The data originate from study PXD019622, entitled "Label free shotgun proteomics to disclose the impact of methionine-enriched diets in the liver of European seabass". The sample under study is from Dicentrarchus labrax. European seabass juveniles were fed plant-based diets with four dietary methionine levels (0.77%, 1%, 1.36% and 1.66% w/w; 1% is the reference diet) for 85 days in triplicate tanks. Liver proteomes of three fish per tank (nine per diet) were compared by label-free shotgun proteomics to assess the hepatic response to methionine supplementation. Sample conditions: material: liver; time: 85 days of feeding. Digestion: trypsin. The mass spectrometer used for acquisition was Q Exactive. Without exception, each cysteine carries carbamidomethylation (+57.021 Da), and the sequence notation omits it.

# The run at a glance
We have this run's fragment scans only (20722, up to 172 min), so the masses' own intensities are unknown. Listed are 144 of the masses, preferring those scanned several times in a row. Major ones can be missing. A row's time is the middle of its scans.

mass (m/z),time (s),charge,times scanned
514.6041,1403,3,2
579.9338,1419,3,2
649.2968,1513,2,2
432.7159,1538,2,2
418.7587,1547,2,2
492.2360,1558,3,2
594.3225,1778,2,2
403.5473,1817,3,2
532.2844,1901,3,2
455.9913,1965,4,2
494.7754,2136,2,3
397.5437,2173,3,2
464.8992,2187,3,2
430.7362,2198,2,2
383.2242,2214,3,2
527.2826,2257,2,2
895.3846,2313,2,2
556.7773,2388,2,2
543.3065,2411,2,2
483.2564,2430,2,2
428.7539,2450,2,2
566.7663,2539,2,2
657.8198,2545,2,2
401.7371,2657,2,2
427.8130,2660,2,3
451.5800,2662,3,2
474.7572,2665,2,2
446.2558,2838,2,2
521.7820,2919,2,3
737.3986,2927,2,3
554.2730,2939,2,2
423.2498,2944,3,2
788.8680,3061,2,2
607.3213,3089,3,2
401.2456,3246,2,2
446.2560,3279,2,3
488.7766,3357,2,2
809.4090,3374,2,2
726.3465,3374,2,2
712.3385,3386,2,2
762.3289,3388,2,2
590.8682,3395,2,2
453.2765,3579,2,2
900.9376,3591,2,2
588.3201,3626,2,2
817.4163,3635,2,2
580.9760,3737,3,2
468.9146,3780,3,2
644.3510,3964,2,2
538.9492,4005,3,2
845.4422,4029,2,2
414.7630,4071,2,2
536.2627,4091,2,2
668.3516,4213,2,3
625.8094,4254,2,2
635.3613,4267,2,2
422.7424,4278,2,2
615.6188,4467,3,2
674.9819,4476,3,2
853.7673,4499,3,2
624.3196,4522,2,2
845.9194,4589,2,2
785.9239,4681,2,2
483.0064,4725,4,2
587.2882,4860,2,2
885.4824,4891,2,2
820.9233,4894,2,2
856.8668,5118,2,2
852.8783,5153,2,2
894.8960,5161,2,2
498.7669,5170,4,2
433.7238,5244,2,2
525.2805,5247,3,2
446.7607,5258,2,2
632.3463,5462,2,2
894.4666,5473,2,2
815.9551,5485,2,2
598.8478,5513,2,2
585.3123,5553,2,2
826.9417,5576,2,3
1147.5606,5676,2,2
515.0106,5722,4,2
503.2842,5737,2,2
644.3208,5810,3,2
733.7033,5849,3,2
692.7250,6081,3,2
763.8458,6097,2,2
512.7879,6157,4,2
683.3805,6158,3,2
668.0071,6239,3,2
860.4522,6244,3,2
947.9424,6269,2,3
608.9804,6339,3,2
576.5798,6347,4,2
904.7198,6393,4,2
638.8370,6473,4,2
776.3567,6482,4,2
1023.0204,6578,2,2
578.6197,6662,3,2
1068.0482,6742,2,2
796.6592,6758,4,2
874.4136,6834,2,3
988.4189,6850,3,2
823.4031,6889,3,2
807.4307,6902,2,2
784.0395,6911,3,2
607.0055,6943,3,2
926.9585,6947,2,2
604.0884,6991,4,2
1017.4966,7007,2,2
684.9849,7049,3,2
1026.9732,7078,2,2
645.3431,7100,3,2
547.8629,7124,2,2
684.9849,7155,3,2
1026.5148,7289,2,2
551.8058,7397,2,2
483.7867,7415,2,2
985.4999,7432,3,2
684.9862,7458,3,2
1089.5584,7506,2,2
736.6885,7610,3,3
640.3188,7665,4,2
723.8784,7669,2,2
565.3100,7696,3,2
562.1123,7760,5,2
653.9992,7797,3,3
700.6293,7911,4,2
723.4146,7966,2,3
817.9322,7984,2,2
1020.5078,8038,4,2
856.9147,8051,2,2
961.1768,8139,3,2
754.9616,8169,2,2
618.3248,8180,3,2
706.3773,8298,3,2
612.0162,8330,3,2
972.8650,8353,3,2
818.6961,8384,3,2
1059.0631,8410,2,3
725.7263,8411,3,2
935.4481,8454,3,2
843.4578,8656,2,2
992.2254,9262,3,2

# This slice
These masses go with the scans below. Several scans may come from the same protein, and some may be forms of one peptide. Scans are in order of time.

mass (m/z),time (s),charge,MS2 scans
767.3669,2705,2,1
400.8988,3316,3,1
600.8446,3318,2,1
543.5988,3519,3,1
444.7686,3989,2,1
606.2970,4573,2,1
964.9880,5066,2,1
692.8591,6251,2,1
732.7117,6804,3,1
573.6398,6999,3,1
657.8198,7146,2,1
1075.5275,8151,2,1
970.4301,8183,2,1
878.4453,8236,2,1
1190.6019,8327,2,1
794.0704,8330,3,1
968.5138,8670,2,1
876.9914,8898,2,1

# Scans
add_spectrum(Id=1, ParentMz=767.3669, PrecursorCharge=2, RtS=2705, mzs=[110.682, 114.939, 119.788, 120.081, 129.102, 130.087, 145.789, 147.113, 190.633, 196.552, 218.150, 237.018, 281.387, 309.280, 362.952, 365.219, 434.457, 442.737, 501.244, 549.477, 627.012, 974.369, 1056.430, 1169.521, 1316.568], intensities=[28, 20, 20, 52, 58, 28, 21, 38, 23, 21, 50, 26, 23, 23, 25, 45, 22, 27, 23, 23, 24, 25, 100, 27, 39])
Best hit: (-17.03)-QRESNTAGNDIFAK 0.90
Source protein: Chloride intracellular channel protein (clic5b, A0A8P4KMX3)
Fragment ions: 147.113 y1; 218.150 y2; 365.219 y3; 1056.430 b10; 1169.521 b11; 1316.568 b12; 129.102 y1-H2O; 130.087 y1-NH3; 120.081 immonium F

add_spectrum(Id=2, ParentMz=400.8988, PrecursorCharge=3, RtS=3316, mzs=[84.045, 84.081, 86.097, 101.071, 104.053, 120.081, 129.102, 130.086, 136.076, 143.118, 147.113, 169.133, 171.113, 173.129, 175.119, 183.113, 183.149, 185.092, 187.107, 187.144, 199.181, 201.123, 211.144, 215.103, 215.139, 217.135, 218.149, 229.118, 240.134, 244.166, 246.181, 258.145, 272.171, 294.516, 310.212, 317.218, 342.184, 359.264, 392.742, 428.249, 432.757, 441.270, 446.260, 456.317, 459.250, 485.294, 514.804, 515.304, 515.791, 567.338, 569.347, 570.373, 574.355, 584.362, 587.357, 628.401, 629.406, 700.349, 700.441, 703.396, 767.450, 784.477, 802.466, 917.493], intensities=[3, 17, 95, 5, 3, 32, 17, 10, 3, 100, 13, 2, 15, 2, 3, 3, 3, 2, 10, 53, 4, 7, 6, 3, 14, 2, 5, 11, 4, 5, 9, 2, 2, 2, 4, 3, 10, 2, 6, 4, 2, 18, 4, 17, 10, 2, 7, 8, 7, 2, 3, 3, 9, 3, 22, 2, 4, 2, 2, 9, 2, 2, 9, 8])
Best hit: GIIDVEKEVAK 0.99
Source protein: Valine--tRNA ligase (A0A8P4G0H1)
Fragment ions: 147.113 y1; 218.149 y2; 317.218 y3; 446.260 y4; 574.355 y5; 703.396 y6; 802.466 y7; 917.493 y8; 459.250 y8++; 515.791 y9++; 171.113 b2; 129.102 y1-H2O; 130.086 y1-NH3; 201.123 y2-NH3; 428.249 y4-H2O; 143.118 a2; 187.107 DV-CO internal; 215.103 DV internal; 229.118 ID internal; 240.134 EK-H2O internal; 258.145 EK internal; 441.270 IIDV internal; 84.045 immonium E-H2O; 84.081 immonium K-NH3; 86.097 immonium L/I

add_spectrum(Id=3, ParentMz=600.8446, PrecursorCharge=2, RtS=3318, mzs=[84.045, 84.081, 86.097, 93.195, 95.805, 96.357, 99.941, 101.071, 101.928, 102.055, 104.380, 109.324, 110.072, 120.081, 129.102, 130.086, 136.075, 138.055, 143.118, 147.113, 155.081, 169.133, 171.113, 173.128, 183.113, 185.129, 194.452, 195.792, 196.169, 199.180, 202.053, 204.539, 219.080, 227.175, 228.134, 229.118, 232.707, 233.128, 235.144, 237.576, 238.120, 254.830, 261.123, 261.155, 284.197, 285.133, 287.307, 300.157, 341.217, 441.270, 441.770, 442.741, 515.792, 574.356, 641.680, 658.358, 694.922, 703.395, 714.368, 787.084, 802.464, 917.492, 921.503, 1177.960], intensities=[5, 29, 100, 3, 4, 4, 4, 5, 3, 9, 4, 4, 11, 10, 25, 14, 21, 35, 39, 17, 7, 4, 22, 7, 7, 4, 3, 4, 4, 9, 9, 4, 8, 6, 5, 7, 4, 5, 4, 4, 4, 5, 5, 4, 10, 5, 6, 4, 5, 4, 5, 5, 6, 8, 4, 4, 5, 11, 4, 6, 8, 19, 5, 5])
Same neutral mass as scan 2, in a different charge state and at about the same time. The peaks in common include scan 2's b2, y1, y5, y6, y7, y8 and y9++.
Best hit: GIIDVEKEVAK 0.99
Source protein: Valine--tRNA ligase (A0A8P4G0H1)
Fragment ions: 147.113 y1; 574.356 y5; 703.395 y6; 802.464 y7; 917.492 y8; 515.792 y9++; 171.113 b2; 284.197 b3; 442.741 b8++; 129.102 y1-H2O; 130.086 y1-NH3; 143.118 a2; 199.180 II-CO internal; 227.175 II internal; 229.118 ID internal; 300.157 EVA internal; 441.270 IIDV internal; 84.045 immonium E-H2O; 84.081 immonium K-NH3; 86.097 immonium L/I; 102.055 immonium E

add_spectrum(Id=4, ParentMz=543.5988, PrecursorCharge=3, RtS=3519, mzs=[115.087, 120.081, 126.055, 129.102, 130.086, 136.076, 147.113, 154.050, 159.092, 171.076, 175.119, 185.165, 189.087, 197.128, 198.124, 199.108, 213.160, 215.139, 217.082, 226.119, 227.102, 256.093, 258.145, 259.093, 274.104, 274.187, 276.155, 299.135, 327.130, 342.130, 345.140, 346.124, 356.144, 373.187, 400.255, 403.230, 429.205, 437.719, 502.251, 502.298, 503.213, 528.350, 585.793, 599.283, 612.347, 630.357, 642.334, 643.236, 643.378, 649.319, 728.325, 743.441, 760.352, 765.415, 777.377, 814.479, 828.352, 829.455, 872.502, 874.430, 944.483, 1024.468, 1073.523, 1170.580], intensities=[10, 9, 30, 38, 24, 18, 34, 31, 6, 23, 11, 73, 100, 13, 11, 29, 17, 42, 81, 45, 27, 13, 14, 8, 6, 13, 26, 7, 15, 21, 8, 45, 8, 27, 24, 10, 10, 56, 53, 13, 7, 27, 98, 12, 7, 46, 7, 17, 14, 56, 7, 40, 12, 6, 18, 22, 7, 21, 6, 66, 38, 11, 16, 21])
Best hit: SEEIPEDWDKGPVK 0.99
Source protein: Protein disulfide-isomerase (pdia2, A0A8C4IP19)
Fragment ions: 147.113 y1; 400.255 y4; 528.350 y5; 643.378 y6; 829.455 y7; 944.483 y8; 1073.523 y9; 1170.580 y10; 585.793 y10++; 642.334 y11++; 217.082 b2; 346.124 b3; 129.102 y1-H2O; 130.086 y1-NH3; 189.087 a2; 342.130 PED internal; 643.236 PEDWD internal; 159.092 immonium W

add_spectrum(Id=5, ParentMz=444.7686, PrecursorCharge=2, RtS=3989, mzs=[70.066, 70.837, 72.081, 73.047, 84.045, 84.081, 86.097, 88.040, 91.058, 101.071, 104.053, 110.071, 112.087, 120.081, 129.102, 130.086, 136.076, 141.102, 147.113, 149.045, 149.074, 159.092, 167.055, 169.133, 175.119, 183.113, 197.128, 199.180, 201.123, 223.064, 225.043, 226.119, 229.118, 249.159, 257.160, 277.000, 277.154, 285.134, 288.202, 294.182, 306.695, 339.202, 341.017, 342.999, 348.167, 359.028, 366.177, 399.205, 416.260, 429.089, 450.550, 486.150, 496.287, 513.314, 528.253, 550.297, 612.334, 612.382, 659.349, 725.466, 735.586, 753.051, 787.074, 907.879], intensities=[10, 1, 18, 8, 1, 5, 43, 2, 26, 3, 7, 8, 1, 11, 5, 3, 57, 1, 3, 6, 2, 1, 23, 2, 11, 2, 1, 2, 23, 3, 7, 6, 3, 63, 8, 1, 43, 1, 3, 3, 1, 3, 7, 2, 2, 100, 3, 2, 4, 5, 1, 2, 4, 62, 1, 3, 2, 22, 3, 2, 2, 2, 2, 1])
Best hit: YLVPQLR 0.99
Source protein: Lon protease homolog, mitochondrial (LONP1, A0A8P4G4S7)
Fragment ions: 175.119 y1; 288.202 y2; 416.260 y3; 513.314 y4; 257.160 y4++; 612.382 y5; 306.695 y5++; 725.466 y6; 277.154 b2; 496.287 y4-NH3; 249.159 a2; 169.133 VP-CO internal; 197.128 VP internal; 226.119 PQ internal; 339.202 PQL internal; 70.066 immonium P; 72.081 immonium V; 84.045 immonium Q-NH3; 86.097 immonium L/I; 101.071 immonium Q; 112.087 immonium R-NH3; 136.076 immonium Y

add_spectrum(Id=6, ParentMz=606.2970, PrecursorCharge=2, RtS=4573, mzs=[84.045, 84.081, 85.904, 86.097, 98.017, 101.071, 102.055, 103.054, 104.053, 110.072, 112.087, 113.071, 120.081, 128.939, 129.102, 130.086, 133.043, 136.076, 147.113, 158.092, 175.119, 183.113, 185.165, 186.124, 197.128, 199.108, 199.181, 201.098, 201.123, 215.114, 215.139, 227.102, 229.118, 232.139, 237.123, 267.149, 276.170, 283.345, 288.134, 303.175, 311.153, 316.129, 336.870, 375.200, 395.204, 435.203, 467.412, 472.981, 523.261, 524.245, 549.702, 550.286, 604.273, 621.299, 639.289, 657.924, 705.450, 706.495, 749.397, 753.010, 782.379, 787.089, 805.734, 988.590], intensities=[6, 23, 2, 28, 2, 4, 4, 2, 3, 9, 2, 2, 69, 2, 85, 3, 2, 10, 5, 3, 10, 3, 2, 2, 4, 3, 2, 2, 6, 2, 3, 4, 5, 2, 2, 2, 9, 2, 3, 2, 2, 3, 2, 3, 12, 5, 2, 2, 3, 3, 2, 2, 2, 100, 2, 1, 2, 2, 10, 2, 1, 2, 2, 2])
Best hit: (-17.03)-QGFFKPEYGR 0.99
Source protein: Valine--tRNA ligase (A0A8P4G0H1)
Fragment ions: 175.119 y1; 232.139 y2; 395.204 y3; 524.245 y4; 621.299 y5; 311.153 y5++; 749.397 y6; 375.200 y6++; 316.129 b3; 158.092 y1-NH3; 215.114 y2-NH3; 604.273 y5-NH3; 84.045 a1; 288.134 a3; 199.108 PE-CO internal; 227.102 PE internal; 276.170 FK internal; 84.081 immonium K-NH3; 101.071 immonium Q; 102.055 immonium E; 112.087 immonium R-NH3; 120.081 immonium F; 136.076 immonium Y

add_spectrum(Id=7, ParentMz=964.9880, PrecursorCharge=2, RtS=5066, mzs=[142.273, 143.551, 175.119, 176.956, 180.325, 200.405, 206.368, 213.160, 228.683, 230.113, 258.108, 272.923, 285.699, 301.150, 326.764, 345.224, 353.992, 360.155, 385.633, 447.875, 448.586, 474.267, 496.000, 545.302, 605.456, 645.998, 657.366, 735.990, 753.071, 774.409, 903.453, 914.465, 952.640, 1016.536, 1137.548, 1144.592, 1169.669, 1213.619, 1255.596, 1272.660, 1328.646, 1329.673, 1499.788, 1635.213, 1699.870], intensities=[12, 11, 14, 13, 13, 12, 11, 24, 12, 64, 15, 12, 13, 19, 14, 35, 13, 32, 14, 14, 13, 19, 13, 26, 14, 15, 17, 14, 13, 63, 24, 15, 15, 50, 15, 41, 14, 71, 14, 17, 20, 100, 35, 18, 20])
Best hit: TQAEGLGQQLETQAEGIR 0.99
Source protein: Apolipoprotein Eb (A0A8C4DAF8)
Fragment ions: 175.119 y1; 345.224 y3; 474.267 y4; 545.302 y5; 774.409 y7; 903.453 y8; 1016.536 y9; 1144.592 y10; 1272.660 y11; 1329.673 y12; 1499.788 y14; 1699.870 y16; 914.465 y17++; 230.113 b2; 301.150 b3; 1137.548 b11-H2O; 258.108 AEG internal

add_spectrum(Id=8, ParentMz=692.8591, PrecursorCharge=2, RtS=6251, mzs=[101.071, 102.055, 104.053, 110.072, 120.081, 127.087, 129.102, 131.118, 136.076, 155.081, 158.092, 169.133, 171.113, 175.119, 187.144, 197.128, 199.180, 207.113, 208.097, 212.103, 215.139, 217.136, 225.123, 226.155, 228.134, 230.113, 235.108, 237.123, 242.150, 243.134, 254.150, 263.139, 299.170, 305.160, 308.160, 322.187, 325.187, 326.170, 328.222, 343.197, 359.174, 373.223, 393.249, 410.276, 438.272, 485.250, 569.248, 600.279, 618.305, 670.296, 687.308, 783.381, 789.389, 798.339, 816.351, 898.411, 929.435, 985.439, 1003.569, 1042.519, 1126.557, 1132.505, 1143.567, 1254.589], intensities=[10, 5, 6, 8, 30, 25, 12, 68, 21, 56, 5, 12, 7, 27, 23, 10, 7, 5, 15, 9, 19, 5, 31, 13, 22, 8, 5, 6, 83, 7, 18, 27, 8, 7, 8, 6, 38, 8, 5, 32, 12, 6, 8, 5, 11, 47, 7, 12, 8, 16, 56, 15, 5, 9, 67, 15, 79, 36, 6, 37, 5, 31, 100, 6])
Best hit: LQTLLESDYFR 0.99
Source protein: ERO1-like protein alpha (ero1a, A0A8C4HE41)
Fragment ions: 175.119 y1; 322.187 y2; 485.250 y3; 600.279 y4; 687.308 y5; 816.351 y6; 929.435 y7; 1042.519 y8; 1143.567 y9; 242.150 b2; 343.197 b3; 158.092 y1-NH3; 305.160 y2-NH3; 798.339 y6-H2O; 1254.589 y10-NH3; 225.123 b2-NH3; 325.187 b3-H2O; 326.170 b3-NH3; 438.272 b4-H2O; 187.144 TL-CO internal; 197.128 TL-H2O internal; 212.103 QT-H2O internal; 215.139 TL internal; 230.113 QT internal; 243.134 LE internal; 328.222 TLL internal; 101.071 immonium Q; 102.055 immonium E; 120.081 immonium F; 136.076 immonium Y

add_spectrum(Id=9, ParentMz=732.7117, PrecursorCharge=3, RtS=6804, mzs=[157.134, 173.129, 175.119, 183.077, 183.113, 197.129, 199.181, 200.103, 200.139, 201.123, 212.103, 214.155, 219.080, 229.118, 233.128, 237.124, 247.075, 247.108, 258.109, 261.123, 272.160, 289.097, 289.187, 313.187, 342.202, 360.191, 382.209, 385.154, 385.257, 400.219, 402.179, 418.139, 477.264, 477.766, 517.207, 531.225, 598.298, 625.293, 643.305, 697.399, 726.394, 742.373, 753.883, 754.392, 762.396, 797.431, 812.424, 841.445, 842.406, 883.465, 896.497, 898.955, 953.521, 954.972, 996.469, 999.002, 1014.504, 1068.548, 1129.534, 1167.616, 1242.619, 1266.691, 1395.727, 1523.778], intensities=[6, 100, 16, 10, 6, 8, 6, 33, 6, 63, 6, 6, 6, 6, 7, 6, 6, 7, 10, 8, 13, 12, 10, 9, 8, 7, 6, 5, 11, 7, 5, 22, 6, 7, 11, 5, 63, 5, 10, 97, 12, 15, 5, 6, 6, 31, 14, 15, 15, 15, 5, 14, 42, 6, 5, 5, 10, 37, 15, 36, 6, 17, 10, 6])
Best hit: SLAQLCQEVVDGVAKPYYR 0.99
Source protein: Protein disulfide-isomerase (pdia2, A0A8C4IP19)
Fragment ions: 175.119 y1; 598.298 y4; 726.394 y5; 797.431 y6; 896.497 y7; 953.521 y8; 477.264 y8++; 1068.548 y9; 1167.616 y10; 1266.691 y11; 1395.727 y12; 1523.778 y13; 762.396 y13++; 842.406 y14++; 898.955 y15++; 201.123 b2; 272.160 b3; 400.219 b4; 753.883 y13-NH3++; 183.113 b2-H2O; 382.209 b4-H2O; 173.129 a2; 200.103 AQ internal; 200.139 AK internal; 229.118 EV internal; 233.128 PY-CO internal; 258.109 QE internal; 261.123 PY internal; 289.097 CQ internal; 313.187 LAQ internal; 402.179 QLC internal; 418.139 CQE internal; 517.207 CQEV internal; 531.225 LCQE internal

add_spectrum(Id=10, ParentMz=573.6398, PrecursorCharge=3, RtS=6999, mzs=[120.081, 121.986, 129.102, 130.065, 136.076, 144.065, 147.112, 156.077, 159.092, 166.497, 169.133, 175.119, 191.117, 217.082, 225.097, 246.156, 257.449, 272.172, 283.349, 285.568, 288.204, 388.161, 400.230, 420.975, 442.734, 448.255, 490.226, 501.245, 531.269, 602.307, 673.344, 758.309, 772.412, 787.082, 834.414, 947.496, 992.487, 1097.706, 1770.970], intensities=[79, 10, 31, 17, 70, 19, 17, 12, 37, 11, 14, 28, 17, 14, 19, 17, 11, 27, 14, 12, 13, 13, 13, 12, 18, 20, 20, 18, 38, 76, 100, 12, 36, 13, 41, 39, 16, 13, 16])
Best hit: SHYILYGLVAAMQPR 0.99
Source protein: 26S proteasome non-ATPase regulatory subunit 2 (A0A8C4GVS0)
Fragment ions: 175.119 y1; 272.172 y2; 400.230 y3; 531.269 y4; 602.307 y5; 673.344 y6; 772.412 y7; 225.097 b2; 388.161 b3; 501.245 b4; 834.414 b7; 947.496 b8; 136.076 immonium Y

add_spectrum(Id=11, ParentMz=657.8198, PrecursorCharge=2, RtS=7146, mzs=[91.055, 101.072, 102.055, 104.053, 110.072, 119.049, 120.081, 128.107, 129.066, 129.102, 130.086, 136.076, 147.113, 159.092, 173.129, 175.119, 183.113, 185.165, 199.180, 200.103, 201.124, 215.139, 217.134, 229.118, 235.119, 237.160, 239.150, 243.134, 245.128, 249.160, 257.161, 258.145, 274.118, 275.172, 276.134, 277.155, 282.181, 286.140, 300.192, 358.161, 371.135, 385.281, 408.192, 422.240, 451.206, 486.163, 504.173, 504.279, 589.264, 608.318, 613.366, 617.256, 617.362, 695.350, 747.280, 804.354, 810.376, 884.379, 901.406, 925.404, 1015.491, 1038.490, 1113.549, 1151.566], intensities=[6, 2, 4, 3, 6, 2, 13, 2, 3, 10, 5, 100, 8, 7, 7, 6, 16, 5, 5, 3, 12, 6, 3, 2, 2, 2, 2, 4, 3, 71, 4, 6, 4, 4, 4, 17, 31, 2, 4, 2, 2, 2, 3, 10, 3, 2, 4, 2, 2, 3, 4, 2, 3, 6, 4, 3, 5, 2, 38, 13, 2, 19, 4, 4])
Best hit: YLLDDSWFQK 0.99
Source protein: ERO1-like protein alpha (ero1a, A0A8C4HE41)
Fragment ions: 147.113 y1; 275.172 y2; 422.240 y3; 608.318 y4; 695.350 y5; 810.376 y6; 925.404 y7; 1038.490 y8; 1151.566 y9; 277.155 b2; 129.102 y1-H2O; 130.086 y1-NH3; 257.161 y2-H2O; 258.145 y2-NH3; 249.160 a2; 201.124 LD-CO internal; 229.118 LD internal; 274.118 SW internal; 276.134 FQ internal; 504.173 DDSW internal; 101.072 immonium Q; 120.081 immonium F; 136.076 immonium Y; 159.092 immonium W

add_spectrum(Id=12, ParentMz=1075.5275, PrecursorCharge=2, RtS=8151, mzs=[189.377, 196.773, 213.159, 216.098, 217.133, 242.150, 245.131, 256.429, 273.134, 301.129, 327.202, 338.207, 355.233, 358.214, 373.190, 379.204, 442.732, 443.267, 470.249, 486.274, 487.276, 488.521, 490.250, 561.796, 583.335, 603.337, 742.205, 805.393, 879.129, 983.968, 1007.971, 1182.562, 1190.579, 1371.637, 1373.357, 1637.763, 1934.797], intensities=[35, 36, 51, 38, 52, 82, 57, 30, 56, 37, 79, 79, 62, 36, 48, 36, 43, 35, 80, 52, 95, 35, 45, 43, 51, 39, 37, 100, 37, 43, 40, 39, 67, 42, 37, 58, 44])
Best hit: LVNWSCSLNSAISDIEVDK 0.90
Source protein: Valine--tRNA ligase (A0A8P4G0H1)
Fragment ions: 490.250 y4; 603.337 y5; 805.393 y7; 1190.579 y11; 1637.763 y15; 213.159 b2; 327.202 b3

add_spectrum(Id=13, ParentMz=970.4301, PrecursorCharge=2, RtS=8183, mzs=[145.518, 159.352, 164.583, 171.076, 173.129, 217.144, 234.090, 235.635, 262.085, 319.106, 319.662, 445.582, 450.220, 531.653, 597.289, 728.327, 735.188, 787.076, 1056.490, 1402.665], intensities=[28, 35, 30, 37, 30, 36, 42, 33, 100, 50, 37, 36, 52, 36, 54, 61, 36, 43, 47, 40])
Best hit: TCGFDFSGNIIMFSTDK 0.90
Source protein: Serine-threonine kinase receptor-associated protein (A0A8C4NTU9)
Fragment ions: 450.220 y4; 597.289 y5; 728.327 y6; 262.085 b2; 319.106 b3; 234.090 a2

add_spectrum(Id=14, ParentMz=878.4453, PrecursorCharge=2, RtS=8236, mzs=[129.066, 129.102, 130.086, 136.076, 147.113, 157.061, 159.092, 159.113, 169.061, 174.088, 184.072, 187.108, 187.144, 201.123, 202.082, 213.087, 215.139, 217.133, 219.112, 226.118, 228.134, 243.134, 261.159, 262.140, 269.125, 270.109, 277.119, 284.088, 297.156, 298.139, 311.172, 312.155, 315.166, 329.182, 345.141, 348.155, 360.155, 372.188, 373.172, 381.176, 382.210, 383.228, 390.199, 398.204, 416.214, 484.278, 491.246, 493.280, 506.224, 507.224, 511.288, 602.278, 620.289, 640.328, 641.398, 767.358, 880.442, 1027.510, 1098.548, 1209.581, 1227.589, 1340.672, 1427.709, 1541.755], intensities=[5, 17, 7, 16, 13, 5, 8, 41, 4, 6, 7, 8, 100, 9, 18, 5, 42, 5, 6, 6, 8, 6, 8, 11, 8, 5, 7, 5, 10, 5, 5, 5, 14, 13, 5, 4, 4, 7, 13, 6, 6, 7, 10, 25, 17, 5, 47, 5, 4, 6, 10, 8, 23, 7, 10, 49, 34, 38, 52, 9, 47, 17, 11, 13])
Best hit: TLNSLEAFIFETQDK 0.99
Source protein: Hypoxia up-regulated protein 1 (hyou1, A0A8C4DSY5)
Fragment ions: 147.113 y1; 262.140 y2; 390.199 y3; 491.246 y4; 620.289 y5; 767.358 y6; 880.442 y7; 1027.510 y8; 1098.548 y9; 1227.589 y10; 1340.672 y11; 1427.709 y12; 1541.755 y13; 215.139 b2; 329.182 b3; 416.214 b4; 129.102 y1-H2O; 130.086 y1-NH3; 372.188 y3-H2O; 373.172 y3-NH3; 602.278 y5-H2O; 1209.581 y10-H2O; 311.172 b3-H2O; 312.155 b3-NH3; 398.204 b4-H2O; 511.288 b5-H2O; 640.328 b6-H2O; 187.144 a2; 174.088 NS-CO internal; 184.072 NS-H2O internal; 201.123 SL internal; 202.082 NS internal; 219.112 AF internal; 228.134 LN internal; 243.134 LE internal; 261.159 FI internal; 277.119 FE internal; 297.156 LNS-H2O internal; 315.166 LNS internal; 345.141 TQD internal; 348.155 EAF internal; 506.224 FETQ internal

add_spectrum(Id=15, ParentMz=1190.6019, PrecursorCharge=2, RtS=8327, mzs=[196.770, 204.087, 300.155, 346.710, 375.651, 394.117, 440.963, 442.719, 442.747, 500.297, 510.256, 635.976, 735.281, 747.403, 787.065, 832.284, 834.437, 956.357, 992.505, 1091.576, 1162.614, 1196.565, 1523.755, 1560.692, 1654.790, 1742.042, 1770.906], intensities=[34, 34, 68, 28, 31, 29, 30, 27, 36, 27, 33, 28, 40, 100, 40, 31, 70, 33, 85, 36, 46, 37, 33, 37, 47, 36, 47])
Best hit: EVALDVVDTEFAVSASPEVFQK 0.90
Source protein: Protein disulfide-isomerase (pdia2, A0A8C4IP19)
Fragment ions: 747.403 y6; 834.437 y7; 992.505 y9; 1091.576 y10; 1162.614 y11; 1654.790 y15; 300.155 b3; 510.256 b5-H2O

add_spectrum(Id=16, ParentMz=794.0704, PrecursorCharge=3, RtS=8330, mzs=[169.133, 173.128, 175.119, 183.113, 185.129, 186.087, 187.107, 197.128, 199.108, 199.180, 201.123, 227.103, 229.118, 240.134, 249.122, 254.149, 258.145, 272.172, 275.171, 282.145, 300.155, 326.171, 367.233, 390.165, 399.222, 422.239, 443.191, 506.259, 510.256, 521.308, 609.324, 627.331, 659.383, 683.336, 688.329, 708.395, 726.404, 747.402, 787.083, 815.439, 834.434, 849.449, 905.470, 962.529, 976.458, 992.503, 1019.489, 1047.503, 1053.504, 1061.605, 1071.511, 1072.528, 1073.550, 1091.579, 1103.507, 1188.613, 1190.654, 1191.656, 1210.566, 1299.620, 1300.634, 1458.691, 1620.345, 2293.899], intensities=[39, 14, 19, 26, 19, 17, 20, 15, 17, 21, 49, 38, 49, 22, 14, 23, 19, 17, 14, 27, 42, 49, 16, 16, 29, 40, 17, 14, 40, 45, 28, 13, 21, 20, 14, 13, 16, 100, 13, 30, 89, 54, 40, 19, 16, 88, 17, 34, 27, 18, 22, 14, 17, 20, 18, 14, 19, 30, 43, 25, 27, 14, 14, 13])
The same neutral mass as scan 15, in a different charge state and at about the same time. Shared peaks include that scan's b3, y6, y7, y9 and y10.
Best hit: EVALDVVDTEFAVSASPEVFQK 0.99
Source protein: Protein disulfide-isomerase (pdia2, A0A8C4IP19)
Fragment ions: 275.171 y2; 422.239 y3; 521.308 y4; 747.402 y6; 834.434 y7; 905.470 y8; 992.503 y9; 1091.579 y10; 229.118 b2; 300.155 b3; 627.331 b6; 726.404 b7; 1071.511 b10; 258.145 y2-NH3; 282.145 b3-H2O; 510.256 b5-H2O; 609.324 b6-H2O; 708.395 b7-H2O; 1053.504 b10-H2O; 201.123 a2; 185.129 AL internal; 187.107 VS internal; 199.108 PE-CO internal; 227.103 PE internal; 326.171 PEV internal; 399.222 VALD internal

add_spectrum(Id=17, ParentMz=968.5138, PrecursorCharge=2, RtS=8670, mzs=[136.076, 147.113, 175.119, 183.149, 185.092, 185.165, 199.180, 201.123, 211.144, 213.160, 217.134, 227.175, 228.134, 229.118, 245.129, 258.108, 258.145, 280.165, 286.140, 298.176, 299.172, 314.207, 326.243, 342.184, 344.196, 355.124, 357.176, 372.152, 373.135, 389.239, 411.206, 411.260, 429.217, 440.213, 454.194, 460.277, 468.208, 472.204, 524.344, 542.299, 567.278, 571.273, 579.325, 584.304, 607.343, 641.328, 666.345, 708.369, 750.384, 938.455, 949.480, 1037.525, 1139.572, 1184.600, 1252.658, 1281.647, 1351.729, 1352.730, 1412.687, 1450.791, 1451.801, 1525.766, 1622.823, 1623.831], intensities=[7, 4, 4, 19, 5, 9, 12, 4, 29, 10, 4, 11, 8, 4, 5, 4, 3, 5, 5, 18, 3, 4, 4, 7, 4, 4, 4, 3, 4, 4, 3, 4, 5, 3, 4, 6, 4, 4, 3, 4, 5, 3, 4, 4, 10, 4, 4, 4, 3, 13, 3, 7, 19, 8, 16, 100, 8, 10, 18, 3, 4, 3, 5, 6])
Best hit: LLSPIMPFVTEELYQR 0.99
Source protein: Valine--tRNA ligase (A0A8P4G0H1)
Fragment ions: 175.119 y1; 579.325 y4; 708.369 y5; 938.455 y7; 1037.525 y8; 1184.600 y9; 1281.647 y10; 641.328 y10++; 1412.687 y11; 1525.766 y12; 1622.823 y13; 227.175 b2; 314.207 b3; 411.260 b4; 524.344 b5; 199.180 a2; 183.149 PI-CO internal; 185.092 SP internal; 201.123 LS internal; 211.144 PI internal; 217.134 PF-CO internal; 245.129 PF internal; 280.165 LSP-H2O internal; 298.176 LSP internal; 342.184 PIM internal; 344.196 PFV internal; 429.217 SPIM internal; 136.076 immonium Y; 1623.831 y13 isotope

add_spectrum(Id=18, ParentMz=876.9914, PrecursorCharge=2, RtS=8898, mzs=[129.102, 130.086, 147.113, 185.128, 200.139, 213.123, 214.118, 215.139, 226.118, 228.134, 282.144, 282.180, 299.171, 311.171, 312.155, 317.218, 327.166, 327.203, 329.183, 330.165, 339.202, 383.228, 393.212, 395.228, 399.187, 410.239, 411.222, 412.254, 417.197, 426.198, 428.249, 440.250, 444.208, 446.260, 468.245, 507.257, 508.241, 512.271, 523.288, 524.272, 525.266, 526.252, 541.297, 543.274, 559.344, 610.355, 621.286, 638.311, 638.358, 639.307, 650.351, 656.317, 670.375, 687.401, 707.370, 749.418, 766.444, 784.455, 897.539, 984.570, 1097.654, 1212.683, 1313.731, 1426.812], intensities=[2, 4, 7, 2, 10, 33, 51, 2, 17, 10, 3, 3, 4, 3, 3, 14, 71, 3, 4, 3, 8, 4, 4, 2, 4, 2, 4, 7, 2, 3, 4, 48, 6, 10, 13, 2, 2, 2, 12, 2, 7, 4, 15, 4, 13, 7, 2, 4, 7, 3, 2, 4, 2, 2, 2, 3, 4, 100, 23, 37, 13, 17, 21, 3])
Best hit: (+42.01)-AVNLTDLSLPQLEGLK 0.99
Source protein: Prefoldin 5 (A0A8P4GFZ6)
Fragment ions: 147.113 y1; 317.218 y3; 446.260 y4; 559.344 y5; 687.401 y6; 784.455 y7; 897.539 y8; 984.570 y9; 1097.654 y10; 1212.683 y11; 1313.731 y12; 1426.812 y13; 213.123 b2; 327.166 b3; 440.250 b4; 541.297 b5; 129.102 y1-H2O; 130.086 y1-NH3; 428.249 y4-H2O; 670.375 y6-NH3; 766.444 y7-H2O; 523.288 b5-H2O; 524.272 b5-NH3; 638.311 b6-H2O; 185.128 a2; 299.171 a3; 412.254 a4; 200.139 NL-CO internal; 214.118 VN internal; 215.139 LT internal; 226.118 PQ internal; 228.134 NL internal; 311.171 NLT-H2O internal; 312.155 LTD-H2O internal; 327.203 VNL internal; 329.183 NLT internal; 330.165 LTD internal; 339.202 LPQ internal; 417.197 TDLS internal; 444.208 NLTD internal; 468.245 PQLE internal; 525.266 PQLEG internal

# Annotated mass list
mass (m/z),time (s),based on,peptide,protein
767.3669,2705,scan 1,(-17.03)-QRESNTAGNDIFAK,clic5b
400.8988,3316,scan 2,GIIDVEKEVAK,Valine--tRNA ligase (A0A8P4G0H1)
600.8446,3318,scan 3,GIIDVEKEVAK,Valine--tRNA ligase (A0A8P4G0H1)
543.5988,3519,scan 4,SEEIPEDWDKGPVK,pdia2
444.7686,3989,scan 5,YLVPQLR,LONP1
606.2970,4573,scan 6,(-17.03)-QGFFKPEYGR,Valine--tRNA ligase (A0A8P4G0H1)
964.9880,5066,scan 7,TQAEGLGQQLETQAEGIR,Apolipoprotein Eb (A0A8C4DAF8)
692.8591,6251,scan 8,LQTLLESDYFR,ero1a
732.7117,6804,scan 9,SLAQLCQEVVDGVAKPYYR,pdia2
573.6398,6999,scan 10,SHYILYGLVAAMQPR,26S proteasome non-ATPase regulatory subunit 2 (A0A8C4GVS0)
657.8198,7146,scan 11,YLLDDSWFQK,ero1a
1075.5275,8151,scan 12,LVNWSCSLNSAISDIEVDK,Valine--tRNA ligase (A0A8P4G0H1)
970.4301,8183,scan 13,TCGFDFSGNIIMFSTDK,Serine-threonine kinase receptor-associated protein (A0A8C4NTU9)
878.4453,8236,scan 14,TLNSLEAFIFETQDK,hyou1
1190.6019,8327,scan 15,EVALDVVDTEFAVSASPEVFQK,pdia2
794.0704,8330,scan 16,EVALDVVDTEFAVSASPEVFQK,pdia2
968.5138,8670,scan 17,LLSPIMPFVTEELYQR,Valine--tRNA ligase (A0A8P4G0H1)
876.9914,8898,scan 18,(+42.01)-AVNLTDLSLPQLEGLK,Prefoldin 5 (A0A8P4GFZ6)

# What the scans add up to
- Scans 2, 3, 6, 12 and 17: 4 peptides of Valine--tRNA ligase (A0A8P4G0H1). These scans cover residues 308-317, 466-484, 1056-1071 and 1191-1201 of its 1262 residues.
- Scans 4, 9, 15 and 16: 3 peptides of Protein disulfide-isomerase (pdia2, A0A8C4IP19). These scans cover residues 222-243 and 388-420 of its 606 residues.
- Scans 8 and 11: 2 peptides of ERO1-like protein alpha (ero1a, A0A8C4HE41). These scans cover residues 51-61 and 254-263 of its 457 residues.